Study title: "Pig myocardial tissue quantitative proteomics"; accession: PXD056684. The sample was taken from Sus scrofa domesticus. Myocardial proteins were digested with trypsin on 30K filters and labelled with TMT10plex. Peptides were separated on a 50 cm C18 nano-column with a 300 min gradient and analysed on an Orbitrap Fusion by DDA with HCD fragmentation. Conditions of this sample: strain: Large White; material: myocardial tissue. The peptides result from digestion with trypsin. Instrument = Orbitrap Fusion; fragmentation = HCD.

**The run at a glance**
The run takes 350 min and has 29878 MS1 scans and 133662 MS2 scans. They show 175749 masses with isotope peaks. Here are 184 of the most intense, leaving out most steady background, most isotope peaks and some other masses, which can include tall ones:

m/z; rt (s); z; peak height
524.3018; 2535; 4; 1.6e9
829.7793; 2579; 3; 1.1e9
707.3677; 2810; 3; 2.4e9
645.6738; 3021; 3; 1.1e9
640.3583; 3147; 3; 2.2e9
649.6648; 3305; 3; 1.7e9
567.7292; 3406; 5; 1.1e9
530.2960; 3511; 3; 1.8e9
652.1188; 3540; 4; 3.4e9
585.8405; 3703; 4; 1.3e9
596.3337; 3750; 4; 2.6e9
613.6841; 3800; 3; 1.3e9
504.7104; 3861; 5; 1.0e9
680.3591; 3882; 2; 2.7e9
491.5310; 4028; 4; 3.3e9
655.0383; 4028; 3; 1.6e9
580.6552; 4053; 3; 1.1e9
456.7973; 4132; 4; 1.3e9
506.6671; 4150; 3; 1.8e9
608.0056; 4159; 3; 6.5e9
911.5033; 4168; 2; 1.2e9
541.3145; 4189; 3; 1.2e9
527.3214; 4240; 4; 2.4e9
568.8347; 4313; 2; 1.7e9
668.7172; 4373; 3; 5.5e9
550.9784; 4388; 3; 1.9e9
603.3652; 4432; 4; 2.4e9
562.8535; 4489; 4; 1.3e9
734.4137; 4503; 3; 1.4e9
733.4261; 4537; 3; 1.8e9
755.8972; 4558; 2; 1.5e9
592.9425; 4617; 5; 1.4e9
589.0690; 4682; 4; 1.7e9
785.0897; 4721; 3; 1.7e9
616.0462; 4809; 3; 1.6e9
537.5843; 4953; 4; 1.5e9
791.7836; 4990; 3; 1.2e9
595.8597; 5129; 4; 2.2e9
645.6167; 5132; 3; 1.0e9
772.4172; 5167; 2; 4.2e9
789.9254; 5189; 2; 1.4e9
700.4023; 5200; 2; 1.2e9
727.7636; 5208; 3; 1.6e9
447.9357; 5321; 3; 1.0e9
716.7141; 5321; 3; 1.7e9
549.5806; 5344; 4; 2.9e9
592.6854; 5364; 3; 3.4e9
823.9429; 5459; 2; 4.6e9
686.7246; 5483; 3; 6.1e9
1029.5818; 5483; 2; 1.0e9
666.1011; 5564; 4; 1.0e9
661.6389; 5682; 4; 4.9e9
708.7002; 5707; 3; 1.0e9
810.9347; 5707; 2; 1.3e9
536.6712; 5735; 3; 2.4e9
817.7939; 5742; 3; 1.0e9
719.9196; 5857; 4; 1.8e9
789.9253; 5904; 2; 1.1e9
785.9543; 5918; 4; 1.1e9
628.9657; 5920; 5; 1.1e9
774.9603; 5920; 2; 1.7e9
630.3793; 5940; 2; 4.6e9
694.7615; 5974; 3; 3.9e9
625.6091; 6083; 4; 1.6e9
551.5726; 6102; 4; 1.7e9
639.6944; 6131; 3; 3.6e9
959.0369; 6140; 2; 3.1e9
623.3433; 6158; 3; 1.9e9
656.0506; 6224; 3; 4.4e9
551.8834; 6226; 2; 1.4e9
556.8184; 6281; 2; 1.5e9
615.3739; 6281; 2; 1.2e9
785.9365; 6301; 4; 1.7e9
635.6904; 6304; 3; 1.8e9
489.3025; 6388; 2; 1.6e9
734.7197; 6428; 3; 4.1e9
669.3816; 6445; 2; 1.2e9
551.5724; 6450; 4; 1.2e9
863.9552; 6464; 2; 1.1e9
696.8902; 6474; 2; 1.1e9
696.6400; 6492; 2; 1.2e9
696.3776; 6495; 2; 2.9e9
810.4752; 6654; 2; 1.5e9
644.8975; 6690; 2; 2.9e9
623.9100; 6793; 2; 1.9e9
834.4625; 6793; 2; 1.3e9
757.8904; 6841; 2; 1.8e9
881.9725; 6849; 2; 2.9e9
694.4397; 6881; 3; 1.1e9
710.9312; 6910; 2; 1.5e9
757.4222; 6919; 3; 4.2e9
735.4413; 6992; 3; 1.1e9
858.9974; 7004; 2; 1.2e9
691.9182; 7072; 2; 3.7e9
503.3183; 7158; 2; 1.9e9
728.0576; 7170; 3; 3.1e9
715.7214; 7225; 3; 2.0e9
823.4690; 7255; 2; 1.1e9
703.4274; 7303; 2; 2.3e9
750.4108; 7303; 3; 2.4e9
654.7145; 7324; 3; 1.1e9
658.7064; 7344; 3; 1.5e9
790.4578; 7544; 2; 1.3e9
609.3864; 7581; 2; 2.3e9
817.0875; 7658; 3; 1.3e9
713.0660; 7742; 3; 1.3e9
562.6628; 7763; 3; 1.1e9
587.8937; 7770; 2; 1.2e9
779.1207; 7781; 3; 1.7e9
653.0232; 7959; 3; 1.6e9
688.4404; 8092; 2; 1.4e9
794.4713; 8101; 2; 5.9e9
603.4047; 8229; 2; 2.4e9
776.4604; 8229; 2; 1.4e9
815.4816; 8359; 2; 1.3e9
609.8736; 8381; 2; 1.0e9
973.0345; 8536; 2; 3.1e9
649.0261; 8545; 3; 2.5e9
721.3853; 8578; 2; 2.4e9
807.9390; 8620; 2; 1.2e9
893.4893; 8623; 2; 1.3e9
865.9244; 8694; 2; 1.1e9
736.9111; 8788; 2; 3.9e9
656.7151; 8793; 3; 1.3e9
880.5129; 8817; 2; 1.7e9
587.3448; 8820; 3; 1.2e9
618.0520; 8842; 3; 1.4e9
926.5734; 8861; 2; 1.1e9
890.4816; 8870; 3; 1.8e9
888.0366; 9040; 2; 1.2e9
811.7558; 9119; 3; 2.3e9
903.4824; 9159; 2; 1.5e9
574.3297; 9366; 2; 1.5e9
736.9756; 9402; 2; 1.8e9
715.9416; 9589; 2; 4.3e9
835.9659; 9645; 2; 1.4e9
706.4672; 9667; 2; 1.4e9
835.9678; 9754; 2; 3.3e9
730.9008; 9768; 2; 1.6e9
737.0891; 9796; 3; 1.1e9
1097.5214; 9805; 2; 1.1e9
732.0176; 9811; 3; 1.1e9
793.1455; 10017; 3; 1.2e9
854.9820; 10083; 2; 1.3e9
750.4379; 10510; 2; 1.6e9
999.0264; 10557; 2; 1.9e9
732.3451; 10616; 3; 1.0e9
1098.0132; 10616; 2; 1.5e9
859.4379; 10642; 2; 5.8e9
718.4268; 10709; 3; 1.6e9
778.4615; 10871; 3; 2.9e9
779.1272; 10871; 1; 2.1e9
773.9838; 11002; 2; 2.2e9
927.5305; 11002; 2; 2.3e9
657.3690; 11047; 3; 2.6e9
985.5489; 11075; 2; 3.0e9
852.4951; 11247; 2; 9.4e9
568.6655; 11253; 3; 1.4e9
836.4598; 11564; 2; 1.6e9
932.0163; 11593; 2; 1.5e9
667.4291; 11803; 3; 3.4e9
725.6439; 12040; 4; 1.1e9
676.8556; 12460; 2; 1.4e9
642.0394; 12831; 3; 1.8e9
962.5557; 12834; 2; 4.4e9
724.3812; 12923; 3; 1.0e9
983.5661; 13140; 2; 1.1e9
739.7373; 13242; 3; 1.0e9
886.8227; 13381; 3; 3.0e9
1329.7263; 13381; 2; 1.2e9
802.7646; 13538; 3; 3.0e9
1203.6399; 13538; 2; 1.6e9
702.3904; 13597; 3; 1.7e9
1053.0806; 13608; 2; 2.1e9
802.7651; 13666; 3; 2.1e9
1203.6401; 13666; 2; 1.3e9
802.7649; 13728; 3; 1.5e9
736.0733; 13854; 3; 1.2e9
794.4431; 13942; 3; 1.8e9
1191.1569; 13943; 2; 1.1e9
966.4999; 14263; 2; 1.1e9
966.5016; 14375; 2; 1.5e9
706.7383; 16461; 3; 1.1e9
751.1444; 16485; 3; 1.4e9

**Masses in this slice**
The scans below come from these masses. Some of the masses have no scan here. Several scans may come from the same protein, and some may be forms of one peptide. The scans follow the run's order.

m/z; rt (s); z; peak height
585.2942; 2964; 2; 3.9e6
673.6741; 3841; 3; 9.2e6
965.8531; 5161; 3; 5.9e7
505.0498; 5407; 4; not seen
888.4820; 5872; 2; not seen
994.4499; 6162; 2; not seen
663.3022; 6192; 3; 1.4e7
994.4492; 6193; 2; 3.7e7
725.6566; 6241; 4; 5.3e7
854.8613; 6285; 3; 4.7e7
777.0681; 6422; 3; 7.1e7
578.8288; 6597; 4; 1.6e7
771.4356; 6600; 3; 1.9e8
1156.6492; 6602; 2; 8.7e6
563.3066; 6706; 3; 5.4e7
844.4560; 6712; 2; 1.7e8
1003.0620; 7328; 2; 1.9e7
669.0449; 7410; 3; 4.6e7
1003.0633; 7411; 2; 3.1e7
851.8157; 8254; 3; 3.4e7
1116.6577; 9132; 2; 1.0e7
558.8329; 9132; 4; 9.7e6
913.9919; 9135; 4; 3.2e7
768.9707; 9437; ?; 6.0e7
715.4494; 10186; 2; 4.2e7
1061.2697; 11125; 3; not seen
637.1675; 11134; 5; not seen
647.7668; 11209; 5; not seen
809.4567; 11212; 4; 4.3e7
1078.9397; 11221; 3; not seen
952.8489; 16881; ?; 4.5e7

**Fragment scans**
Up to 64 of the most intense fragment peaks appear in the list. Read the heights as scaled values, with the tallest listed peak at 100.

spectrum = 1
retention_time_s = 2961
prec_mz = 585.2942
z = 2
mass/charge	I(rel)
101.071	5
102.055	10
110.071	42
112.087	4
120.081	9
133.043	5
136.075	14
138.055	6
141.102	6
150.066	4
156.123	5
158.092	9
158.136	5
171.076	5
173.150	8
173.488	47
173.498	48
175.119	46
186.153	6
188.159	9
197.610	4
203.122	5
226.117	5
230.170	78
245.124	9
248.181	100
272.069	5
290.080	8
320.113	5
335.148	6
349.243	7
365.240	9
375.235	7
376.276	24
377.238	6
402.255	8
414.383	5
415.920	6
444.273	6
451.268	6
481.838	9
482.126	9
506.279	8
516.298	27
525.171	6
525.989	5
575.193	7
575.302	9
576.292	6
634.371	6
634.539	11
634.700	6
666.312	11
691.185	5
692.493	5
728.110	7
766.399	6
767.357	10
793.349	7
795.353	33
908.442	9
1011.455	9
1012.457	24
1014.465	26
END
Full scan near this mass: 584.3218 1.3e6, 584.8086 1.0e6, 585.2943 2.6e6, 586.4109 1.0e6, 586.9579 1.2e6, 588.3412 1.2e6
Assignments:
* 175.119 = y1 +R
* 375.235 = y3 +IS
* 793.349 = y6 +EC[+57.0215]E
* 377.238 = b1 +[+229.1629]-F
* 506.279 = b2 +E
* 666.312 = b3 +C[+57.0215]
* 795.353 = b4 +E
* 908.442 = b5 +I
* 158.092 = y1-NH3
* 245.124 = y2-NH3
* 349.243 = a1
* 767.357 = a4
* 576.292 = precursor-H2O^2+
* 102.055 = imm(E)
* 112.087 = imm(R-NH3)
* 120.081 = imm(F)
* 133.043 = imm(C(cam))
* 230.170 = intact tag
ID: [+229.1629]-FEC[+57.0215]EISR
Probability correct: 99%

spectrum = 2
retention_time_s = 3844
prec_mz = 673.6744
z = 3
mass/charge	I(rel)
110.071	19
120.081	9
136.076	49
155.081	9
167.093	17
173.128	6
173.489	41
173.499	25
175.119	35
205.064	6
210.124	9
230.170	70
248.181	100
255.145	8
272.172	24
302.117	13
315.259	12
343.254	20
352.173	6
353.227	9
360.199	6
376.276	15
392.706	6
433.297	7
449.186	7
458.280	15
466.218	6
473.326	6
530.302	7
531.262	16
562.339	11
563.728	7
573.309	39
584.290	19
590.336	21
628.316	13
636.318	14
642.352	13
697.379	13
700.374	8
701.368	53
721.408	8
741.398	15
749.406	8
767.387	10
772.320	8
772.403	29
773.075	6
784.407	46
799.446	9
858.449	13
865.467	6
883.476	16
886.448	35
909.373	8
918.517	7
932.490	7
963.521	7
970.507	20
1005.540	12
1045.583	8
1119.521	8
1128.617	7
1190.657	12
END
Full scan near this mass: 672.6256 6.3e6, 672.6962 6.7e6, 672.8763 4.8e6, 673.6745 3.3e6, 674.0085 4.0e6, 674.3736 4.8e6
Assignments:
* 175.119 = y1 +R
* 584.290 = y4 +TNH[+57.0215]
* 697.379 = y5 +L
* 784.407 = y6 +S
* 392.706 = y6^2+
* 883.476 = y7 +V
* 970.507 = y8 +S
* 343.254 = b1 +[+229.1629]-L
* 458.280 = b2 +D
* 573.309 = b3 +D
* 701.368 = b4 +Q
* 772.403 = b5 +A
* 886.448 = b6 +N
* 352.173 = y2-NH3
* 466.218 = y3-NH3
* 767.387 = y6-NH3
* 865.467 = y7-H2O
* 1119.521 = b8-NH3
* 315.259 = a1
* 858.449 = a6
* 110.071 = imm(H)
* 136.076 = imm(Y)
* 230.170 = intact tag
ID: [+229.1629]-LDDQANYSVSLTNH[+57.0215]R
Probability correct: 75%

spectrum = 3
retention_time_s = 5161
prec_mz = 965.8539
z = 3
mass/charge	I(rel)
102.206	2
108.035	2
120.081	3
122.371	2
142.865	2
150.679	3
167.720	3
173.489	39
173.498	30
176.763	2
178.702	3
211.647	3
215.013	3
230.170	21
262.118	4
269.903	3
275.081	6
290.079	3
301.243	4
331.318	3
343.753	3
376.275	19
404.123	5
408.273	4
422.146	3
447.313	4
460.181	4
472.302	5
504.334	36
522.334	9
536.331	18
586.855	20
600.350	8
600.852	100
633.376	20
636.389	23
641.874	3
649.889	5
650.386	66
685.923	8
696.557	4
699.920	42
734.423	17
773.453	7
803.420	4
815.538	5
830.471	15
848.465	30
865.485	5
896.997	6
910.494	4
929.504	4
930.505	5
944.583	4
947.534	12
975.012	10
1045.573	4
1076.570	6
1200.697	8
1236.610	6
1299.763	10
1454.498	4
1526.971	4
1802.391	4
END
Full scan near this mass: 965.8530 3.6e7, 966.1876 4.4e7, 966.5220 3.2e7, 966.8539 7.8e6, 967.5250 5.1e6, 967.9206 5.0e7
Assignments:
* 376.275 = y1 +K[+229.1629]
* 447.313 = y2 +A
* 504.334 = y3 +G
* 633.376 = y4 +E
* 734.423 = y5 +T
* 848.465 = y6 +N
* 947.534 = y7 +V
* 1076.570 = y8 +E
* 1236.610 = y9 +C[+57.0215]
* 343.753 = b2^2+ +[+229.1629]-VK[+229.1629]
* 815.538 = b3 +E
* 408.273 = b3^2+
* 472.302 = b4^2+ +Q
* 536.331 = b5^2+ +Q
* 1200.697 = b6 +E
* 600.852 = b6^2+
* 1299.763 = b7 +V
* 650.386 = b7^2+
* 699.920 = b8^2+ +V
* 773.453 = b9^2+ +F
* 830.471 = b10^2+ +N
* 910.494 = b11^2+ +C[+57.0215]
* 975.012 = b12^2+ +E
* 930.505 = y7-NH3
* 641.874 = b7-NH3^2+
* 301.243 = a1
* 262.118 = int FN
* 275.081 = int NC[+57.0215]
* 290.079 = int C[+57.0215]E
* 404.123 = int NC[+57.0215]E
* 422.146 = int FNC[+57.0215]
* 120.081 = imm(F)
* 230.170 = intact tag
ID: [+229.1629]-VK[+229.1629]EQQEVVFNC[+57.0215]EVNTEGAK[+229.1629]
Probability correct: 99%

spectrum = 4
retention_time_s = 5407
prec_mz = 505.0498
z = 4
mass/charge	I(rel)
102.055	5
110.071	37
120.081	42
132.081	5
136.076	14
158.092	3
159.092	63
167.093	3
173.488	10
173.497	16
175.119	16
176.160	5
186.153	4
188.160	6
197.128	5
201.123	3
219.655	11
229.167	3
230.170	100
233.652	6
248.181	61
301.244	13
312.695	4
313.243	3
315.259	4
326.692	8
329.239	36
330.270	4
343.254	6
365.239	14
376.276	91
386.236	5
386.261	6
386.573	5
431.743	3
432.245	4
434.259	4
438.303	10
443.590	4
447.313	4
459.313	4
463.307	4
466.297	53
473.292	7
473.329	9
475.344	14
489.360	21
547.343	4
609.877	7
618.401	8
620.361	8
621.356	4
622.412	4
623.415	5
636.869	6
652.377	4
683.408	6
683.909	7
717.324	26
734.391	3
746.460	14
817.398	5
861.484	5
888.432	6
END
Assignments:
* 376.276 = y1 +K[+229.1629]
* 489.360 = y2 +I
* 618.401 = y3 +E
* 746.460 = y5 +GA
* 861.484 = y6 +D
* 609.877 = y7^2+ +K[+229.1629]
* 683.408 = y8^2+ +F
* 329.239 = b1 +[+229.1629]-V
* 466.297 = b2 +H
* 233.652 = b2^2+
* 652.377 = b3 +W
* 326.692 = b3^2+
* 386.236 = b5^3+ +FK[+229.1629]
* 443.590 = b7^3+ +DG
* 301.244 = a1
* 438.303 = a2
* 473.292 = int K[+229.1629]D
* 620.361 = int FK[+229.1629]D
* 102.055 = imm(E)
* 110.071 = imm(H)
* 120.081 = imm(F)
* 159.092 = imm(W)
* 230.170 = intact tag
* 386.573 = b5^3+ iso1
* 683.909 = y8^2+ iso1
ID: [+229.1629]-VHWFK[+229.1629]DGAEIK[+229.1629]
Probability correct: 99%

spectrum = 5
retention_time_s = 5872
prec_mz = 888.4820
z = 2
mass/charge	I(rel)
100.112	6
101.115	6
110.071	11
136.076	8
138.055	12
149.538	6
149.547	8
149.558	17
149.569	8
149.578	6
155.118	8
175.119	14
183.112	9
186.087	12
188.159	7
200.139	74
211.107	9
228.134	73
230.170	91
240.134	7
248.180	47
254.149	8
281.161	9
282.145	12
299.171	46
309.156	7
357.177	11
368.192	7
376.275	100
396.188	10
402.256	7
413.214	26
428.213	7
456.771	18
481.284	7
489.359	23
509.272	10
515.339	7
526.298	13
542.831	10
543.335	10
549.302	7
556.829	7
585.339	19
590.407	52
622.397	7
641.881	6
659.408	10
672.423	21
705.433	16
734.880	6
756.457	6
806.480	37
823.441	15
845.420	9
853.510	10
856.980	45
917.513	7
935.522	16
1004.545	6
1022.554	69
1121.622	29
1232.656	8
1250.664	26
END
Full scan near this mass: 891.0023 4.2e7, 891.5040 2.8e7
Assignments:
* 376.275 = y1 +K[+229.1629]
* 489.359 = y2 +I
* 590.407 = y3 +T
* 705.433 = y4 +D
* 806.480 = y5 +T
* 935.522 = y6 +E
* 1022.554 = y7 +S
* 1121.622 = y8 +V
* 1250.664 = y9 +E
* 228.134 = b2 +NL
* 299.171 = b3 +A
* 413.214 = b4 +N
* 526.298 = b5 +I
* 917.513 = y6-H2O
* 1004.545 = y7-H2O
* 1232.656 = y9-H2O
* 211.107 = b2-NH3
* 281.161 = b3-H2O
* 282.145 = b3-NH3
* 396.188 = b4-NH3
* 509.272 = b5-NH3
* 200.139 = a2
* 186.087 = int AN
* 357.177 = int NIE
* 428.213 = int ANIE
* 230.170 = intact tag
ID: NLANIEVSETDTIK[+229.1629]
Probability correct: 99%

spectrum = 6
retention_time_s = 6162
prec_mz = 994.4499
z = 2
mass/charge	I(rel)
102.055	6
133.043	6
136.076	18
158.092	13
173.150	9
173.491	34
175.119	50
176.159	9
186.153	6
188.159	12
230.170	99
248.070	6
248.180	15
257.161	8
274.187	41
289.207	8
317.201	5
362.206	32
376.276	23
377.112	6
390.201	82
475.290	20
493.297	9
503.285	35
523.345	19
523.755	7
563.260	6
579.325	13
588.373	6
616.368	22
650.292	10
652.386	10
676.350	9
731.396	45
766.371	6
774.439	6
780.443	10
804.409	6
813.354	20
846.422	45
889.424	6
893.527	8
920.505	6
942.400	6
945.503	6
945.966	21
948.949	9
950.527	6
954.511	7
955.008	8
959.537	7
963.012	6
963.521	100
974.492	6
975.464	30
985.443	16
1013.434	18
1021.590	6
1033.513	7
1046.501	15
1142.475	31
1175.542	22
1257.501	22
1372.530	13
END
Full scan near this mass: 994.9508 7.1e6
Assignments:
* 175.119 = y1 +R
* 274.187 = y2 +V
* 563.260 = y4 +C[+57.0215]E
* 650.292 = y5 +S
* 813.354 = y6 +Y
* 942.400 = y7 +E
* 1013.434 = y8 +A
* 1142.475 = y9 +E
* 1257.501 = y10 +D
* 1372.530 = y11 +D
* 390.201 = b1 +[+229.1629]-C[+57.0215]
* 503.285 = b2 +L
* 616.368 = b3 +L
* 731.396 = b4 +D
* 846.422 = b5 +D
* 975.464 = b6 +E
* 1046.501 = b7 +A
* 1175.542 = b8 +E
* 158.092 = y1-NH3
* 257.161 = y2-NH3
* 362.206 = a1
* 475.290 = a2
* 588.373 = a3
* 985.443 = precursor-H2O^2+
* 248.070 = int SC[+57.0215]
* 377.112 = int SC[+57.0215]E
* 102.055 = imm(E)
* 133.043 = imm(C(cam))
* 136.076 = imm(Y)
* 230.170 = intact tag
ID: [+229.1629]-C[+57.0215]LLDDEAEYSC[+57.0215]EVR
Probability correct: 99%

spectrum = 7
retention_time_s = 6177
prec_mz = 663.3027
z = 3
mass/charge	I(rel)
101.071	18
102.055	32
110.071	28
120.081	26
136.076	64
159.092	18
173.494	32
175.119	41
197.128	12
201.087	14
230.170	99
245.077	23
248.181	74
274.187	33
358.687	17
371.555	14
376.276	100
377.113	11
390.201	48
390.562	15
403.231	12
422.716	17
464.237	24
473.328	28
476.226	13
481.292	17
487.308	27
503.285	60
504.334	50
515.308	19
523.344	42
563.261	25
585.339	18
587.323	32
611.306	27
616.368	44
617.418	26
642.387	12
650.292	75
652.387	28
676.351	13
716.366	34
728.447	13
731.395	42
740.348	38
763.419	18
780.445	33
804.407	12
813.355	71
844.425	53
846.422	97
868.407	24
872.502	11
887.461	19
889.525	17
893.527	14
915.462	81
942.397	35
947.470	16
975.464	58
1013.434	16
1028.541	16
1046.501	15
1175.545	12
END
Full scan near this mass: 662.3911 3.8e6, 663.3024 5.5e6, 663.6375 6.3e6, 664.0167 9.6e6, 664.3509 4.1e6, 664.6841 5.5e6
Same neutral mass as scan 6, in a different charge state and at about the same time. Recurring here: that scan's b8, y1, y2, y4, y5, y6, y7 and y8.
Assignments:
* 175.119 = y1 +R
* 274.187 = y2 +V
* 403.231 = y3 +E
* 563.261 = y4 +C[+57.0215]
* 650.292 = y5 +S
* 813.355 = y6 +Y
* 942.397 = y7 +E
* 1013.434 = y8 +A
* 390.201 = b1 +[+229.1629]-C[+57.0215]
* 503.285 = b2 +L
* 616.368 = b3 +L
* 731.395 = b4 +D
* 846.422 = b5 +D
* 975.464 = b6 +E
* 1046.501 = b7 +A
* 1175.545 = b8 +E
* 947.470 = a6
* 377.113 = int SC[+57.0215]E
* 102.055 = imm(E)
* 136.076 = imm(Y)
* 230.170 = intact tag
ID: [+229.1629]-C[+57.0215]LLDDEAEYSC[+57.0215]EVR
Probability correct: 99%

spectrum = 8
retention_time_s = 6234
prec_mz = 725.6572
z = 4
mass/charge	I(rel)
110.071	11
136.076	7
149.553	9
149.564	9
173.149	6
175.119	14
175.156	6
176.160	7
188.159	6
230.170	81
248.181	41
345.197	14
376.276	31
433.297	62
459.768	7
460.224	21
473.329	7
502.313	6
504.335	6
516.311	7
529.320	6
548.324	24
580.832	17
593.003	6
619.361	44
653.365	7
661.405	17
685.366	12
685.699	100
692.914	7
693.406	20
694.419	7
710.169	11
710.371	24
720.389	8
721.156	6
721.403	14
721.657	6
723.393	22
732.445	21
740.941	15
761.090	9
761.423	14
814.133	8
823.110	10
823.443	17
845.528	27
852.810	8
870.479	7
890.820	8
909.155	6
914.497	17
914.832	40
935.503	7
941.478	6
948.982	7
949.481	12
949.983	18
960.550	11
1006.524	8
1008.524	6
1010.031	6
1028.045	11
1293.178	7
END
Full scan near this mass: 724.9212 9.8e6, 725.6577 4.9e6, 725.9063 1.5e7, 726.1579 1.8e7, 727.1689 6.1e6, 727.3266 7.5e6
Assignments:
* 376.276 = y1 +K[+229.1629]
* 433.297 = y2 +G
* 548.324 = y3 +D
* 619.361 = y4 +A
* 732.445 = y5 +I
* 845.528 = y6 +I
* 960.550 = y7 +D
* 740.941 = y9^2+ +K[+229.1629]Y
* 870.479 = y12^2+ +SGD
* 814.133 = y16^3+
* 345.197 = b1 +[+229.1629]-D
* 460.224 = b2 +D
* 459.768 = b4^2+ +K[+229.1629]T
* 516.311 = b5^2+ +L
* 580.832 = b6^2+ +E
* 710.371 = b9^2+ +SGD
* 593.003 = b10^3+ +K[+229.1629]
* 1028.045 = b12^2+ +YD
* 685.699 = b12^3+
* 723.393 = b13^3+ +I
* 761.090 = b14^3+ +I
* 823.110 = b16^3+ +AD
* 721.156 = precursor-H2O^4+
* 721.403 = precursor-NH3^4+
* 136.076 = imm(Y)
* 230.170 = intact tag
* 721.657 = precursor-NH3^4+ iso1
* 761.423 = b14^3+ iso1
* 823.443 = b16^3+ iso1
ID: [+229.1629]-DDK[+229.1629]TLESGDK[+229.1629]YDIIADGK[+229.1629]
Probability correct: 99%

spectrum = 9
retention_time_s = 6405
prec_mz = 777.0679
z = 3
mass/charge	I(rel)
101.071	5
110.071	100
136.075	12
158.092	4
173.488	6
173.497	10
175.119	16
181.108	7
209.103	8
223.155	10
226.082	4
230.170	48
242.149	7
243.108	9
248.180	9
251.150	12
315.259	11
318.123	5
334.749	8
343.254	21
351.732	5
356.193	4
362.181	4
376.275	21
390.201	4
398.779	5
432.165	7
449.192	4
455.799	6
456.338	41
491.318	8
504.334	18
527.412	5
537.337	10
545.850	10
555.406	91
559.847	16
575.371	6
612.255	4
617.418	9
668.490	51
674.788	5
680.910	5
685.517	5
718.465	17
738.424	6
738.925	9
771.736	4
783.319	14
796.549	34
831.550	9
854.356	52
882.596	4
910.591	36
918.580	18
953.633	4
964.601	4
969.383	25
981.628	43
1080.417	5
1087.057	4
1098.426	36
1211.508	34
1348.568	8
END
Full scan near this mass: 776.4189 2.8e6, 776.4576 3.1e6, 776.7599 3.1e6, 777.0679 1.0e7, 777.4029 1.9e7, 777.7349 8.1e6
Assignments:
* 175.119 = y1 +R
* 449.192 = y3 +NC[+57.0215]
* 612.255 = y4 +Y
* 783.319 = y6 +GN
* 854.356 = y7 +A
* 969.383 = y8 +D
* 1098.426 = y9 +E
* 1211.508 = y10 +L
* 1348.568 = y11 +H
* 674.788 = y11^2+
* 343.254 = b1 +[+229.1629]-I
* 456.338 = b2 +L
* 555.406 = b3 +V
* 668.490 = b4 +I
* 796.549 = b5 +Q
* 910.591 = b6 +N
* 981.628 = b7 +A
* 559.847 = b8^2+ +H
* 680.910 = b10^2+ +LE
* 738.424 = b11^2+ +D
* 158.092 = y1-NH3
* 318.123 = y2-NH3
* 432.165 = y3-NH3
* 1080.417 = y9-H2O
* 964.601 = b7-NH3
* 315.259 = a1
* 527.412 = a3
* 882.596 = a6
* 953.633 = a7
* 181.108 = int AH-CO
* 209.103 = int AH
* 223.155 = int HL-CO
* 242.149 = int IQ
* 243.108 = int QN
* 251.150 = int HL
* 356.193 = int IQN
* 101.071 = imm(Q)
* 110.071 = imm(H)
* 136.075 = imm(Y)
* 230.170 = intact tag
* 738.925 = b11^2+ iso1
ID: [+229.1629]-ILVIQNAHLEDAGNYNC[+57.0215]R
Probability correct: 99%

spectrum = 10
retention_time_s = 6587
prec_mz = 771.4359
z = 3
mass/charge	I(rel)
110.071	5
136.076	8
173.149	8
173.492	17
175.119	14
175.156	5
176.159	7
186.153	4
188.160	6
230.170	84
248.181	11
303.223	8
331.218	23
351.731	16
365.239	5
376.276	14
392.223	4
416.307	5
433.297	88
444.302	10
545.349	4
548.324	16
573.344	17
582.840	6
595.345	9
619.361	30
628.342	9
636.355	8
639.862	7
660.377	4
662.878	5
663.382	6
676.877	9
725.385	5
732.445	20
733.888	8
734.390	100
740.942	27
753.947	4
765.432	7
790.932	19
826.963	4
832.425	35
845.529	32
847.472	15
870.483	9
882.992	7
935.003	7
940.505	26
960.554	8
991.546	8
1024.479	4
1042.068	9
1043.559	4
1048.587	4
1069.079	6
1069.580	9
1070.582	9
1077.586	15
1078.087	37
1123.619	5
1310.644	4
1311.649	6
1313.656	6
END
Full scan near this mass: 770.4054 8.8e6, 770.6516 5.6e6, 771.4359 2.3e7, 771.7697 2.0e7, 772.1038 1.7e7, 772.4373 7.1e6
Compared with scan 8, the neutral mass is about 587.31 Da lighter. Shared peaks include scan 8's y2, y3, y4, y5, y6, y7, y9^2+ and y12^2+. Shifted by that mass, divided by the ion's charge: scan 8's b12^2+ to 734.390 (b9^2+ here).
Assignments:
* 376.276 = y1 +K[+229.1629]
* 433.297 = y2 +G
* 548.324 = y3 +D
* 619.361 = y4 +A
* 732.445 = y5 +I
* 845.529 = y6 +I
* 960.554 = y7 +D
* 1123.619 = y8 +Y
* 740.942 = y9^2+ +K[+229.1629]
* 826.963 = y11^2+ +GD
* 870.483 = y12^2+ +S
* 935.003 = y13^2+ +E
* 991.546 = y14^2+ +L
* 331.218 = b1 +[+229.1629]-T
* 444.302 = b2 +L
* 573.344 = b3 +E
* 660.377 = b4 +S
* 832.425 = b6 +GD
* 595.345 = b7^2+ +K[+229.1629]
* 676.877 = b8^2+ +Y
* 734.390 = b9^2+ +D
* 790.932 = b10^2+ +I
* 847.472 = b11^2+ +I
* 882.992 = b12^2+ +A
* 940.505 = b13^2+ +D
* 725.385 = b9-H2O^2+
* 303.223 = a1
* 416.307 = a2
* 545.349 = a3
* 765.432 = precursor-H2O^3+
* 636.355 = int DK[+229.1629]Y
* 136.076 = imm(Y)
* 230.170 = intact tag
ID: [+229.1629]-TLESGDK[+229.1629]YDIIADGK[+229.1629]
Probability correct: 99%

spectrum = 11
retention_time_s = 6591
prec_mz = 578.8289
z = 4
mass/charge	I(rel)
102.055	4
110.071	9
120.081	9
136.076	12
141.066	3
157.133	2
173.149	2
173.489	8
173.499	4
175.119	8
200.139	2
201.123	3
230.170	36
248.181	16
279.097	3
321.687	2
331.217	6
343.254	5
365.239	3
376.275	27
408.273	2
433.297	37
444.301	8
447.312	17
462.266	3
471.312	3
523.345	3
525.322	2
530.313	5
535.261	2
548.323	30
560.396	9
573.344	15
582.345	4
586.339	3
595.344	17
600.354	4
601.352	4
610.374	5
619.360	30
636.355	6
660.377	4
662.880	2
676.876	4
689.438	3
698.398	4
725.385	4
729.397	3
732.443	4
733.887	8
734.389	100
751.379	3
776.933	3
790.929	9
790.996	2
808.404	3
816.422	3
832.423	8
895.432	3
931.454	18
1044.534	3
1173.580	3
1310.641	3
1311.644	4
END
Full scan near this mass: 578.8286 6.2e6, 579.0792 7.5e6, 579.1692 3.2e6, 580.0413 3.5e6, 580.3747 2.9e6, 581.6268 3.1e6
Same neutral mass as scan 10, in a different charge state and at about the same time. Shared peaks include that scan's b8^2+, b9^2+, b10^2+, y1, y2, y3, y4 and y5.
Assignments:
* 376.275 = y1 +K[+229.1629]
* 433.297 = y2 +G
* 548.323 = y3 +D
* 619.360 = y4 +A
* 732.443 = y5 +I
* 331.217 = b1 +[+229.1629]-T
* 444.301 = b2 +L
* 573.344 = b3 +E
* 660.377 = b4 +S
* 832.423 = b6 +GD
* 595.344 = b7^2+ +K[+229.1629]
* 676.876 = b8^2+ +Y
* 734.389 = b9^2+ +D
* 790.929 = b10^2+ +I
* 530.313 = y3-H2O
* 601.352 = y4-H2O
* 586.339 = b7-H2O^2+
* 725.385 = b9-H2O^2+
* 279.097 = int YD
* 636.355 = int DK[+229.1629]Y
* 751.379 = int DK[+229.1629]YD
* 102.055 = imm(E)
* 136.076 = imm(Y)
* 230.170 = intact tag
ID: [+229.1629]-TLESGDK[+229.1629]YDIIADGK[+229.1629]
Probability correct: 99%

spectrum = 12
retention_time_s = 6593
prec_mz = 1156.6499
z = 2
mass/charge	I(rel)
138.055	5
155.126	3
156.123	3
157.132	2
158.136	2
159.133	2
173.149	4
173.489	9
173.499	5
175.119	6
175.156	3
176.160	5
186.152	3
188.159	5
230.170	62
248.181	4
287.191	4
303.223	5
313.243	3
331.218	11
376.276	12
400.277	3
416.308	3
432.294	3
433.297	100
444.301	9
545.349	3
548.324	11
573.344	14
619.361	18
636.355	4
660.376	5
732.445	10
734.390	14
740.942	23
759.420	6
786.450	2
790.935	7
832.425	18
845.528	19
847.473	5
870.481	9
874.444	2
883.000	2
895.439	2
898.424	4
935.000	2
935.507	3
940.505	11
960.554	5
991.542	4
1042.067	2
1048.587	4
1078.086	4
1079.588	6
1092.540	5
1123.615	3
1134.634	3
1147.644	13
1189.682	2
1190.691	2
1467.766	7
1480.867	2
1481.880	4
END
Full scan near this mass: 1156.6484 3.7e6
The same neutral mass as scan 10, at another charge and at about the same time. The peaks in common include that scan's y5, y6, y7, y8, y9^2+, y12^2+, y13^2+ and y14^2+.
Assignments:
* 376.276 = y1 +K[+229.1629]
* 433.297 = y2 +G
* 548.324 = y3 +D
* 619.361 = y4 +A
* 732.445 = y5 +I
* 845.528 = y6 +I
* 960.554 = y7 +D
* 1123.615 = y8 +Y
* 1480.867 = y9 +K[+229.1629]
* 740.942 = y9^2+
* 870.481 = y12^2+ +SGD
* 935.000 = y13^2+ +E
* 991.542 = y14^2+ +L
* 331.218 = b1 +[+229.1629]-T
* 444.301 = b2 +L
* 573.344 = b3 +E
* 660.376 = b4 +S
* 832.425 = b6 +GD
* 1189.682 = b7 +K[+229.1629]
* 1467.766 = b9 +YD
* 734.390 = b9^2+
* 790.935 = b10^2+ +I
* 847.473 = b11^2+ +I
* 883.000 = b12^2+ +A
* 940.505 = b13^2+ +D
* 303.223 = a1
* 416.308 = a2
* 545.349 = a3
* 1147.644 = precursor-H2O^2+
* 636.355 = int DK[+229.1629]Y
* 230.170 = intact tag
* 935.507 = y13^2+ iso1
* 1190.691 = b7 iso1
* 1481.880 = y9 iso1
ID: [+229.1629]-TLESGDK[+229.1629]YDIIADGK[+229.1629]
Probability correct: 99%

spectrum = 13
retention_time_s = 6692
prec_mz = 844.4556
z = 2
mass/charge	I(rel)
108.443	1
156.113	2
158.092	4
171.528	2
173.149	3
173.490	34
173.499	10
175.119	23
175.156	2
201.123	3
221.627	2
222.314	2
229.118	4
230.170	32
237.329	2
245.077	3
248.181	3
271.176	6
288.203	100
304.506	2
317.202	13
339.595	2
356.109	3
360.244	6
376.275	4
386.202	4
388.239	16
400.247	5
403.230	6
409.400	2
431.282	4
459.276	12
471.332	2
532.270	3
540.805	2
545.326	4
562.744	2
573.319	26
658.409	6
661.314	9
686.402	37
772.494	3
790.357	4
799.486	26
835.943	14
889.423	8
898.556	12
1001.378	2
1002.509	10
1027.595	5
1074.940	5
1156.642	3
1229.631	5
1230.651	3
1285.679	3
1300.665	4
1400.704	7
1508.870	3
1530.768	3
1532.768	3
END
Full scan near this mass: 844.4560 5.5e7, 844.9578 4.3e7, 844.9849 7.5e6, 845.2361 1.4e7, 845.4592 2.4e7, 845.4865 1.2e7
Assignments:
* 175.119 = y1 +R
* 288.203 = y2 +L
* 403.230 = y3 +D
* 532.270 = y4 +E
* 661.314 = y5 +E
* 790.357 = y6 +E
* 889.423 = y7 +V
* 1002.509 = y8 +I
* 1229.631 = y10 +NL
* 1300.665 = y11 +A
* 317.202 = b1 +[+229.1629]-S
* 388.239 = b2 +A
* 459.276 = b3 +A
* 573.319 = b4 +N
* 686.402 = b5 +L
* 799.486 = b6 +I
* 898.556 = b7 +V
* 1027.595 = b8 +E
* 1156.642 = b9 +E
* 1285.679 = b10 +E
* 1400.704 = b11 +D
* 158.092 = y1-NH3
* 271.176 = y2-NH3
* 386.202 = y3-NH3
* 360.244 = a2
* 431.282 = a3
* 545.326 = a4
* 658.409 = a5
* 835.943 = precursor-NH3^2+
* 201.123 = int VE-CO
* 229.118 = int VE
* 245.077 = int ED
* 230.170 = intact tag
ID: [+229.1629]-SAANLIVEEEDLR
Probability correct: 99%

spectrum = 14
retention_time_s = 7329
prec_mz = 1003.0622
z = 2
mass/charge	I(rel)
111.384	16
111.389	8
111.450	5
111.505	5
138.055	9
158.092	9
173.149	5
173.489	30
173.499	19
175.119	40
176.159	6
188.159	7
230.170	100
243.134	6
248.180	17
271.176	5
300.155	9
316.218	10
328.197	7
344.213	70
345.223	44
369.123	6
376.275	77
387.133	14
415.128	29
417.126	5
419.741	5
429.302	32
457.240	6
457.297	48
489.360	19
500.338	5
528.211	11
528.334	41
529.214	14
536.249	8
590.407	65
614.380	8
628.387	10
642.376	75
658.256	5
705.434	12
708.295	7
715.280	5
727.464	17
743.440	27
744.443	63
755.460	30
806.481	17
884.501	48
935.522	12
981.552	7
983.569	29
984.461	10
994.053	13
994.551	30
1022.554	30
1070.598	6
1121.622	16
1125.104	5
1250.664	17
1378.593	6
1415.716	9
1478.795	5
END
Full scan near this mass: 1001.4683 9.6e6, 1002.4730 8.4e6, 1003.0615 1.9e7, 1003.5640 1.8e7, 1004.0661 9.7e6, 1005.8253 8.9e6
Against scan 5, the neutral mass is about 229.16 Da heavier. Shared peaks include scan 5's y2, y3, y4, y5, y6, y7, y8 and y9. Shifted by that mass: that scan's b2 to 457.297, b3 to 528.334, b4 to 642.376, b5 to 755.460.
Assignments:
* 376.275 = y1 +K[+229.1629]
* 489.360 = y2 +I
* 590.407 = y3 +T
* 705.434 = y4 +D
* 806.481 = y5 +T
* 935.522 = y6 +E
* 1022.554 = y7 +S
* 1121.622 = y8 +V
* 1250.664 = y9 +E
* 344.213 = b1 +[+229.1629]-N
* 457.297 = b2 +L
* 528.334 = b3 +A
* 642.376 = b4 +N
* 755.460 = b5 +I
* 884.501 = b6 +E
* 983.569 = b7 +V
* 1070.598 = b8 +S
* 1415.716 = b11 +ETD
* 316.218 = a1
* 429.302 = a2
* 500.338 = a3
* 614.380 = a4
* 727.464 = a5
* 994.053 = precursor-H2O^2+
* 994.551 = precursor-NH3^2+
* 243.134 = int IE
* 230.170 = intact tag
ID: [+229.1629]-NLANIEVSETDTIK[+229.1629]
Probability correct: 99%

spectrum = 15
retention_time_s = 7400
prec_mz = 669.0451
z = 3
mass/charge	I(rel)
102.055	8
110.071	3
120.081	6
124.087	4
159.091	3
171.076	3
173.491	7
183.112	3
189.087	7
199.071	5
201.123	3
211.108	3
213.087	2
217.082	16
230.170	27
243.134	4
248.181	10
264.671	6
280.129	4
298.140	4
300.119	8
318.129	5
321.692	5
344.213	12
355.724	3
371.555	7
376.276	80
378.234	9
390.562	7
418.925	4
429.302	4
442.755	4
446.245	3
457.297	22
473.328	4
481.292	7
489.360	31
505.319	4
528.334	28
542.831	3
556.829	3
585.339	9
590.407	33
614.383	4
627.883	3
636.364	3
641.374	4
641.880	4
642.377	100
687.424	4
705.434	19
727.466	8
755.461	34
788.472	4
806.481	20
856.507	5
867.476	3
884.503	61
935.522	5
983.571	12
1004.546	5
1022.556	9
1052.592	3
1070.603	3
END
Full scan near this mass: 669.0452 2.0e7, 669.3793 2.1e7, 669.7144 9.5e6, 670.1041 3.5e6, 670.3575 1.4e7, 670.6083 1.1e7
The same neutral mass as scan 14, in a different charge state. Shared peaks include scan 14's b8, y1, y2, y3, y4, y5, y6 and y7.
Assignments:
* 376.276 = y1 +K[+229.1629]
* 489.360 = y2 +I
* 590.407 = y3 +T
* 705.434 = y4 +D
* 806.481 = y5 +T
* 935.522 = y6 +E
* 1022.556 = y7 +S
* 344.213 = b1 +[+229.1629]-N
* 457.297 = b2 +L
* 528.334 = b3 +A
* 642.377 = b4 +N
* 755.461 = b5 +I
* 884.503 = b6 +E
* 983.571 = b7 +V
* 1070.603 = b8 +S
* 687.424 = y4-H2O
* 788.472 = y5-H2O
* 1004.546 = y7-H2O
* 867.476 = b6-NH3
* 1052.592 = b8-H2O
* 429.302 = a2
* 614.383 = a4
* 727.466 = a5
* 856.507 = a6
* 189.087 = int SE-CO
* 199.071 = int SE-H2O
* 217.082 = int SE
* 243.134 = int IE
* 300.119 = int SET-H2O
* 318.129 = int SET
* 102.055 = imm(E)
* 230.170 = intact tag
ID: [+229.1629]-NLANIEVSETDTIK[+229.1629]
Probability correct: 99%

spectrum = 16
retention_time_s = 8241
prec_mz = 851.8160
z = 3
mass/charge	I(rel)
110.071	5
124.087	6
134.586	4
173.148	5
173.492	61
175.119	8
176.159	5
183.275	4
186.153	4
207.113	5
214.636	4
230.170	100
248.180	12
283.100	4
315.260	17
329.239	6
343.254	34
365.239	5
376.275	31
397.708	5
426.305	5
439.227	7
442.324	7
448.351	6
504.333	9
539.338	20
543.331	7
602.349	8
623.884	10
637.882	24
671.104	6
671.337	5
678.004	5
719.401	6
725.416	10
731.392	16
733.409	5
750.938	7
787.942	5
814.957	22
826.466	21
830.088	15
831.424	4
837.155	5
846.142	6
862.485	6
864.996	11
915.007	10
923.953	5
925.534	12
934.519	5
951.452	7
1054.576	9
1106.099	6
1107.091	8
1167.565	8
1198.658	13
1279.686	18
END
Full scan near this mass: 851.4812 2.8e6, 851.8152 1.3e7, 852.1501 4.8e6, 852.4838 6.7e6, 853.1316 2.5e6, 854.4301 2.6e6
Assignments:
* 376.275 = y1 +K[+229.1629]
* 539.338 = y2 +Y
* 725.416 = y3 +W
* 826.466 = y4 +T
* 925.534 = y5 +V
* 1054.576 = y6 +E
* 1279.686 = y9 +PGA
* 862.485 = y11^2+ +SK[+229.1629]
* 1106.099 = y15^2+
* 343.254 = b1 +[+229.1629]-L
* 442.324 = b2 +V
* 602.349 = b3 +C[+57.0215]
* 731.392 = b4 +E
* 637.882 = b7^2+ +VSK[+229.1629]
* 814.957 = b11^2+
* 915.007 = b13^2+ +VT
* 315.260 = a1
* 846.142 = precursor-NH3^3+
* 230.170 = intact tag
ID: [+229.1629]-LVC[+57.0215]EVSK[+229.1629]PGAEVTWYK[+229.1629]
Probability correct: 99%

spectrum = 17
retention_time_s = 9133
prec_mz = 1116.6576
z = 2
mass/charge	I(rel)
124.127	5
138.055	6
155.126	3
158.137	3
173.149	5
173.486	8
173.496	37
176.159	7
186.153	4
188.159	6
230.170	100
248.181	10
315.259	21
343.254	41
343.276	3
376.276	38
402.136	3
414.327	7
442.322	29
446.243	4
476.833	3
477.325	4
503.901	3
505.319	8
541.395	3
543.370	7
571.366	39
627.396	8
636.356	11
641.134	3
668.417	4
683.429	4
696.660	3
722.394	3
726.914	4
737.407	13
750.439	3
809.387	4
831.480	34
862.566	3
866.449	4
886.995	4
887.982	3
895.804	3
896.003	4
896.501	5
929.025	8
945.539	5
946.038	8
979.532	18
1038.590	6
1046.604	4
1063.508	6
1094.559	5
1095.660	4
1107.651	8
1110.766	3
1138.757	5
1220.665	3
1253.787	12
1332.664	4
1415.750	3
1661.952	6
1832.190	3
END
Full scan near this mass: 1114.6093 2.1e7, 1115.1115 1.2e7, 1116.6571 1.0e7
Assignments:
* 376.276 = y1 +K[+229.1629]
* 505.319 = y2 +E
* 636.356 = y3 +M
* 737.407 = y4 +T
* 866.449 = y5 +E
* 979.532 = y6 +I
* 1094.559 = y7 +D
* 1661.952 = y10 +PLK[+229.1629]
* 831.480 = y10^2+
* 896.003 = y11^2+ +E
* 945.539 = y12^2+ +V
* 343.254 = b1 +[+229.1629]-I
* 442.322 = b2 +V
* 571.366 = b3 +E
* 668.417 = b4 +P
* 1138.757 = b6 +LK[+229.1629]
* 1253.787 = b7 +D
* 627.396 = b7^2+
* 929.025 = b12^2+
* 886.995 = y11-H2O^2+
* 315.259 = a1
* 414.327 = a2
* 543.370 = a3
* 1110.766 = a6
* 1107.651 = precursor-H2O^2+
* 683.429 = int PLK[+229.1629]D
* 230.170 = intact tag
* 896.501 = y11^2+ iso1
* 946.038 = y12^2+ iso1
ID: [+229.1629]-IVEPLK[+229.1629]DIETMEK[+229.1629]
Probability correct: 99%

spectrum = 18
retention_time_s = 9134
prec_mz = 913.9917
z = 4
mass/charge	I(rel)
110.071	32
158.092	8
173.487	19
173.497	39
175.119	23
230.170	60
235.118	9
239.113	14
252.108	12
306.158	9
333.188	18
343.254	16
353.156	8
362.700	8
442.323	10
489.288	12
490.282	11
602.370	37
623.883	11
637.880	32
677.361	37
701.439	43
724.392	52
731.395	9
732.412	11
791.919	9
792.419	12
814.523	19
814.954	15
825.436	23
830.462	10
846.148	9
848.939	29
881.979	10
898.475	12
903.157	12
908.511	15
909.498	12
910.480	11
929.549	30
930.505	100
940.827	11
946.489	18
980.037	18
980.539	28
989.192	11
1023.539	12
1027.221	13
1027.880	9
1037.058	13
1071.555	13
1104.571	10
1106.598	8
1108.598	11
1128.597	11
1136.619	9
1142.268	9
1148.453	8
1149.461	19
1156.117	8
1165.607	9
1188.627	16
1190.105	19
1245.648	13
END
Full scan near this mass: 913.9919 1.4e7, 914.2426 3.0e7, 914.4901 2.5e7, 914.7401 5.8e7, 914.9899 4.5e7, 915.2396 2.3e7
Compared with scan 16, the neutral mass is about 1099.51 Da heavier. Recurring here: scan 16's b1, b2, b4, b7^2+ and b11^2+.
Assignments:
* 175.119 = y1 +R
* 333.188 = y3 +TG
* 946.489 = y8
* 1190.105 = y19^2+
* 343.254 = b1 +[+229.1629]-L
* 442.323 = b2 +V
* 731.395 = b4 +C[+57.0215]E
* 830.462 = b5 +V
* 637.880 = b7^2+ +SK[+229.1629]
* 814.954 = b11^2+
* 903.157 = b18^3+
* 989.192 = b20^3+ +EE
* 158.092 = y1-NH3
* 909.498 = precursor-H2O^4+
* 230.170 = intact tag
ID: [+229.1629]-LVC[+57.0215]EVSK[+229.1629]PGAEVTWYK[+229.1629]GDEEIIETGR
Probability correct: 90%

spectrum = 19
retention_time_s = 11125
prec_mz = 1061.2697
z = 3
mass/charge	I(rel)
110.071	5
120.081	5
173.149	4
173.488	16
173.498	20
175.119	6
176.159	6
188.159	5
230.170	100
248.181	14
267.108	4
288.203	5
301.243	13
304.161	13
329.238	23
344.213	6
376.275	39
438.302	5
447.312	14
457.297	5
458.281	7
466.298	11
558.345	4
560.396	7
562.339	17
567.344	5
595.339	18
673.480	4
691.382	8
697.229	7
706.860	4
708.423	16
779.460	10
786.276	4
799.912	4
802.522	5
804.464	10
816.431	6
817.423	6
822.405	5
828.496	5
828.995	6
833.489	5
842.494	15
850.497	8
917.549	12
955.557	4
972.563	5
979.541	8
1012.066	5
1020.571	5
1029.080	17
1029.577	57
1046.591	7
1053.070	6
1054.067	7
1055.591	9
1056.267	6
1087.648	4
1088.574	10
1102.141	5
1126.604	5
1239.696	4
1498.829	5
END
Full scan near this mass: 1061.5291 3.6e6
Assignments:
* 376.275 = y1 +K[+229.1629]
* 562.339 = y3 +GE
* 691.382 = y4 +E
* 804.464 = y5 +L
* 917.549 = y6 +I
* 1046.591 = y7 +E
* 1498.829 = y11
* 1102.141 = y15^2+
* 329.238 = b1 +[+229.1629]-V
* 466.298 = b2 +H
* 595.339 = b3 +E
* 708.423 = b4 +L
* 779.460 = b5 +A
* 850.497 = b6 +A
* 979.541 = b7 +E
* 1126.604 = b8 +F
* 1239.696 = b9 +I
* 842.494 = b11^2+ +SK[+229.1629]
* 1012.066 = b14^2+ +PQN
* 833.489 = b11-H2O^2+
* 301.243 = a1
* 438.302 = a2
* 567.344 = a3
* 1055.591 = precursor-NH3^3+
* 267.108 = int HE
* 110.071 = imm(H)
* 120.081 = imm(F)
* 230.170 = intact tag
ID: [+229.1629]-VHELAAEFISK[+229.1629]PQNLEILEGEK[+229.1629]
Probability correct: 99%
Looks chimeric with: [+229.1629]-NLTEEM[+15.9949]AGLDEIIAK[+229.1629] [z=2] - y2 447.312, b2 457.297, b3 558.345, y3 560.396, y4 673.480, y5 802.522, b5 816.431, y8 1087.648

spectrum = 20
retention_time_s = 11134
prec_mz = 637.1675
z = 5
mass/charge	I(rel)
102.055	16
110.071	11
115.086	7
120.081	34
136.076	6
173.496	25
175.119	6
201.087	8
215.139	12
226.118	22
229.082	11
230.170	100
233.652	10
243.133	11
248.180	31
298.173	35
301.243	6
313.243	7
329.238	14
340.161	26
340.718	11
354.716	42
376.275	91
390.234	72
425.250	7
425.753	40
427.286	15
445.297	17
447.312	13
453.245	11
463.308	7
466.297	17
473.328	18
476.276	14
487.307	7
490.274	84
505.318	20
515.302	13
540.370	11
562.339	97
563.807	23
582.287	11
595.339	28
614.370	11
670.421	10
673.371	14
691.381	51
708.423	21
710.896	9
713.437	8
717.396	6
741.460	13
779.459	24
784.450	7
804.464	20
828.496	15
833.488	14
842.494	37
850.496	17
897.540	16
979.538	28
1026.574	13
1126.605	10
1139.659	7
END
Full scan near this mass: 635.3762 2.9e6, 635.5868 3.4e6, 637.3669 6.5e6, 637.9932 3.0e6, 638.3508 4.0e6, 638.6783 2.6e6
The same neutral mass as scan 19, in a different charge state and at about the same time. Recurring here: scan 19's b6, b7, b8, b11^2+, y1, y3, y4 and y5.
Assignments:
* 376.275 = y1 +K[+229.1629]
* 505.318 = y2 +E
* 562.339 = y3 +G
* 691.381 = y4 +E
* 804.464 = y5 +L
* 329.238 = b1 +[+229.1629]-V
* 466.297 = b2 +H
* 233.652 = b2^2+
* 595.339 = b3 +E
* 298.173 = b3^2+
* 708.423 = b4 +L
* 354.716 = b4^2+
* 779.459 = b5 +A
* 390.234 = b5^2+
* 850.496 = b6 +A
* 425.753 = b6^2+
* 979.538 = b7 +E
* 490.274 = b7^2+
* 1126.605 = b8 +F
* 563.807 = b8^2+
* 842.494 = b11^2+ +ISK[+229.1629]
* 487.307 = y2-H2O
* 673.371 = y4-H2O
* 833.488 = b11-H2O^2+
* 301.243 = a1
* 201.087 = int AE
* 215.139 = int EL-CO
* 226.118 = int PQ
* 243.133 = int EL
* 340.161 = int PQN
* 427.286 = int SK[+229.1629]-H2O
* 445.297 = int SK[+229.1629]
* 453.245 = int PQNL
* 582.287 = int PQNLE
* 102.055 = imm(E)
* 110.071 = imm(H)
* 120.081 = imm(F)
* 230.170 = intact tag
ID: [+229.1629]-VHELAAEFISK[+229.1629]PQNLEILEGEK[+229.1629]
Probability correct: 99%

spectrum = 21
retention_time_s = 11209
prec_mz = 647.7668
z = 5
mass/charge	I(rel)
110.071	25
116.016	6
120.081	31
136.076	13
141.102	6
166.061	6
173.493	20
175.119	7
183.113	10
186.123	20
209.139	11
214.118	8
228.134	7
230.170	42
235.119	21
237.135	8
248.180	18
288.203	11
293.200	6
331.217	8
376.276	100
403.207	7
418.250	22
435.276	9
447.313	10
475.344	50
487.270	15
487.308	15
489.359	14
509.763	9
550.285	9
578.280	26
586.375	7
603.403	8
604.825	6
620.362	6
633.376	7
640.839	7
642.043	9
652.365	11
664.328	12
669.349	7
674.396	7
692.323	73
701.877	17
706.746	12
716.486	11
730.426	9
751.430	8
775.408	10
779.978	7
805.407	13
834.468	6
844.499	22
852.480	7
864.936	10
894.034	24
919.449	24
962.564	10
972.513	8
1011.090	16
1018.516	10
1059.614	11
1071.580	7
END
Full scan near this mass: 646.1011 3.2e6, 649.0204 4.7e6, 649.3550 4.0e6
Assignments:
* 376.276 = y1 +K[+229.1629]
* 475.344 = y2 +V
* 603.403 = y3 +Q
* 716.486 = y4 +L
* 779.978 = y11^2+
* 844.499 = y12^2+ +E
* 894.034 = y13^2+ +V
* 962.564 = y14^2+ +H
* 642.043 = y14^3+
* 1011.090 = y15^2+ +P
* 674.396 = y15^3+
* 1059.614 = y16^2+ +P
* 706.746 = y16^3+
* 331.217 = b1 +[+229.1629]-T
* 418.250 = b2 +S
* 578.280 = b3 +C[+57.0215]
* 692.323 = b4 +N
* 805.407 = b5 +L
* 919.449 = b6 +N
* 1018.516 = b7 +V
* 586.375 = y3-NH3
* 550.285 = a3
* 664.328 = a4
* 186.123 = int NV-CO
* 209.139 = int HV-CO
* 214.118 = int NV
* 228.134 = int NL
* 235.119 = int PH
* 237.135 = int HV
* 110.071 = imm(H)
* 120.081 = imm(F)
* 230.170 = intact tag
ID: [+229.1629]-TSC[+57.0215]NLNVVPPHVEFLRPLTDLQVK[+229.1629]
Probability correct: 99%

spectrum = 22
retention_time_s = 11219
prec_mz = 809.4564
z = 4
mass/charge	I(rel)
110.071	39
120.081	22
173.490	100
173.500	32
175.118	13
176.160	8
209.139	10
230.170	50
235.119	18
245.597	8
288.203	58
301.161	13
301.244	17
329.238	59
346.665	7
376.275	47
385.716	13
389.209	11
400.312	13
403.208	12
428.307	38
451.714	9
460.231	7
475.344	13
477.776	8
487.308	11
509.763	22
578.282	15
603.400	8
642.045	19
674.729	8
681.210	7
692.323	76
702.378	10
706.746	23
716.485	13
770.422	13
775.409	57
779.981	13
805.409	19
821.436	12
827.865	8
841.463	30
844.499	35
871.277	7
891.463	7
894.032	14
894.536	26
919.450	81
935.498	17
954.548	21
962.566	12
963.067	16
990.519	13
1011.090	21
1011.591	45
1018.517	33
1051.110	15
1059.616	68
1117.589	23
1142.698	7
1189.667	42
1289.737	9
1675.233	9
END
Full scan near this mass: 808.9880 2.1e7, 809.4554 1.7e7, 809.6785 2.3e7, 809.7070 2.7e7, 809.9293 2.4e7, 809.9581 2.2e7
Same neutral mass as scan 21, in a different charge state and at about the same time. Shared peaks include that scan's y11^2+, y12^2+, y13^2+, y14^2+, y14^3+, y15^2+, y16^2+ and y16^3+.
Assignments:
* 376.275 = y1 +K[+229.1629]
* 475.344 = y2 +V
* 603.400 = y3 +Q
* 716.485 = y4 +L
* 1142.698 = y8
* 779.981 = y11^2+ +FLR
* 844.499 = y12^2+ +E
* 894.032 = y13^2+ +V
* 962.566 = y14^2+ +H
* 642.045 = y14^3+
* 1011.090 = y15^2+ +P
* 1059.616 = y16^2+ +P
* 706.746 = y16^3+
* 578.282 = b3 +[+229.1629]-TSC[+57.0215]
* 692.323 = b4 +N
* 805.409 = b5 +L
* 919.450 = b6 +N
* 1018.517 = b7 +V
* 1117.589 = b8 +V
* 1051.110 = y16-NH3^2+
* 990.519 = a7
* 235.119 = int PH
* 110.071 = imm(H)
* 120.081 = imm(F)
* 230.170 = intact tag
* 894.536 = y13^2+ iso1
* 963.067 = y14^2+ iso1
* 1011.591 = y15^2+ iso1
ID: [+229.1629]-TSC[+57.0215]NLNVVPPHVEFLRPLTDLQVK[+229.1629]
Probability correct: 99%
Looks chimeric with: [+229.1629]-VTGPEGALFEHSVETPLVRPDPFQDLR [z=4] - y1 175.118, y2 288.203, b3 487.308, b6 770.422, y6 775.409, b7 841.463, b8 954.548

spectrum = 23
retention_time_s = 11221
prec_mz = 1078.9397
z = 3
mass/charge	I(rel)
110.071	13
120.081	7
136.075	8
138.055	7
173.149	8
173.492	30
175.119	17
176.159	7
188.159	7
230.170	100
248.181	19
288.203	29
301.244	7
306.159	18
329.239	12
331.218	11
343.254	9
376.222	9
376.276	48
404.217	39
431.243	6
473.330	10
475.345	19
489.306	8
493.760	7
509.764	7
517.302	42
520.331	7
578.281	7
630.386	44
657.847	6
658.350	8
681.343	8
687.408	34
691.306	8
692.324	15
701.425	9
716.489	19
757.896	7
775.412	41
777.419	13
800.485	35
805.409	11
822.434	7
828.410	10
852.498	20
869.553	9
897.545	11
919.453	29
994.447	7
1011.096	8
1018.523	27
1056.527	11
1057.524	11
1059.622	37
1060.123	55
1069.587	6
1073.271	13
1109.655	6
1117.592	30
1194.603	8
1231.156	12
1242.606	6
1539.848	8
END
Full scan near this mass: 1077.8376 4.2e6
Same neutral mass as scan 21, at another charge and at about the same time. The peaks in common include scan 21's b5, b6, b7, y1, y2, y4, y15^2+ and y16^2+.
Assignments:
* 376.276 = y1 +K[+229.1629]
* 475.345 = y2 +V
* 716.489 = y4 +LQ
* 1011.096 = y15^2+
* 1059.622 = y16^2+ +P
* 331.218 = b1 +[+229.1629]-T
* 578.281 = b3 +SC[+57.0215]
* 692.324 = b4 +N
* 805.409 = b5 +L
* 919.453 = b6 +N
* 1018.523 = b7 +V
* 1117.592 = b8 +V
* 777.419 = a5
* 1073.271 = precursor-NH3^3+
* 110.071 = imm(H)
* 120.081 = imm(F)
* 230.170 = intact tag
* 1060.123 = y16^2+ iso1
ID: [+229.1629]-TSC[+57.0215]NLNVVPPHVEFLRPLTDLQVK[+229.1629]
Probability correct: 90%
Looks chimeric with: [+229.1629]-NSSYFVEWIPNNVK[+229.1629] [z=2] - b2 431.243, b4 681.343, y5 800.485, b5 828.410, b7 1056.527, b8 1242.606

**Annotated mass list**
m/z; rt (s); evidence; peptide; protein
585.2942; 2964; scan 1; [+229.1629]-FEC[+57.0215]EISR; Titin (A0A8D1CN76)
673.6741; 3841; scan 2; [+229.1629]-LDDQANYSVSLTNH[+57.0215]R (uncertain); Titin (A0A8D1CN76), if the peptide is right
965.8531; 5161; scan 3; [+229.1629]-VK[+229.1629]EQQEVVFNC[+57.0215]EVNTEGAK[+229.1629]; Titin (A0A8D1CN76)
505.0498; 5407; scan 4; [+229.1629]-VHWFK[+229.1629]DGAEIK[+229.1629]; Titin (A0A8D1CN76)
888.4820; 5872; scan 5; NLANIEVSETDTIK[+229.1629]; Titin (A0A8D1CN76)
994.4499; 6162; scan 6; [+229.1629]-C[+57.0215]LLDDEAEYSC[+57.0215]EVR; Titin (A0A8D1CN76)
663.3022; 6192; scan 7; [+229.1629]-C[+57.0215]LLDDEAEYSC[+57.0215]EVR; Titin (A0A8D1CN76)
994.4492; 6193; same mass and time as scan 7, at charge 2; [+229.1629]-C[+57.0215]LLDDEAEYSC[+57.0215]EVR; Titin (A0A8D1CN76)
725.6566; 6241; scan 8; [+229.1629]-DDK[+229.1629]TLESGDK[+229.1629]YDIIADGK[+229.1629]; Titin (A0A8D1CN76)
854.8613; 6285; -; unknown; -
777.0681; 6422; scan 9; [+229.1629]-ILVIQNAHLEDAGNYNC[+57.0215]R; Titin (A0A8D1CN76)
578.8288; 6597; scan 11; [+229.1629]-TLESGDK[+229.1629]YDIIADGK[+229.1629]; Titin (A0A8D1CN76)
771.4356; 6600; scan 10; [+229.1629]-TLESGDK[+229.1629]YDIIADGK[+229.1629]; Titin (A0A8D1CN76)
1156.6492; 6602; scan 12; [+229.1629]-TLESGDK[+229.1629]YDIIADGK[+229.1629]; Titin (A0A8D1CN76)
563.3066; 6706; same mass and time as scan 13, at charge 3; [+229.1629]-SAANLIVEEEDLR; Titin (A0A8D1CN76)
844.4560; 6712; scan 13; [+229.1629]-SAANLIVEEEDLR; Titin (A0A8D1CN76)
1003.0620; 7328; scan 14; [+229.1629]-NLANIEVSETDTIK[+229.1629]; Titin (A0A8D1CN76)
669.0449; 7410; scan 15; [+229.1629]-NLANIEVSETDTIK[+229.1629]; Titin (A0A8D1CN76)
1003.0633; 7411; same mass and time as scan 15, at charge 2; [+229.1629]-NLANIEVSETDTIK[+229.1629]; Titin (A0A8D1CN76)
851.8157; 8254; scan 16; [+229.1629]-LVC[+57.0215]EVSK[+229.1629]PGAEVTWYK[+229.1629]; Titin (A0A8D1CN76)
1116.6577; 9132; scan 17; [+229.1629]-IVEPLK[+229.1629]DIETMEK[+229.1629]; Titin (A0A8D1CN76)
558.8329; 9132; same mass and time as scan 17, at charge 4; [+229.1629]-IVEPLK[+229.1629]DIETMEK[+229.1629]; Titin (A0A8D1CN76)
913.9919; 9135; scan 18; [+229.1629]-LVC[+57.0215]EVSK[+229.1629]PGAEVTWYK[+229.1629]GDEEIIETGR; Titin (A0A8D1CN76)
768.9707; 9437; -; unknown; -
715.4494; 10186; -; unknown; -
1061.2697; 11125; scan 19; [+229.1629]-VHELAAEFISK[+229.1629]PQNLEILEGEK[+229.1629]; Titin (A0A8D1CN76)
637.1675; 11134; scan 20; [+229.1629]-VHELAAEFISK[+229.1629]PQNLEILEGEK[+229.1629]; Titin (A0A8D1CN76)
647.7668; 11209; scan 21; [+229.1629]-TSC[+57.0215]NLNVVPPHVEFLRPLTDLQVK[+229.1629]; Titin (A0A8D1CN76)
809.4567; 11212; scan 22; [+229.1629]-TSC[+57.0215]NLNVVPPHVEFLRPLTDLQVK[+229.1629]; Titin (A0A8D1CN76)
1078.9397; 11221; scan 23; [+229.1629]-TSC[+57.0215]NLNVVPPHVEFLRPLTDLQVK[+229.1629]; Titin (A0A8D1CN76)
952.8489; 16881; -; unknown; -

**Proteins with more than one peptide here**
- Scans 1, 3, 4, 5, 6, 7, 8, 9, 10, 11, 12, 13, 14, 15, 16, 17, 18, 19, 20, 21, 22 and 23: 14 peptides of Titin (A0A8D1CN76). These scans cover residues 5960-5983, 5990-5996, 6001-6011, 6032-6045, 6065-6104, 6115-6132, 6144-6165, 6184-6201, 6248-6266 and 6320-6345 of its 27023 residues. Scan 2 may belong here too.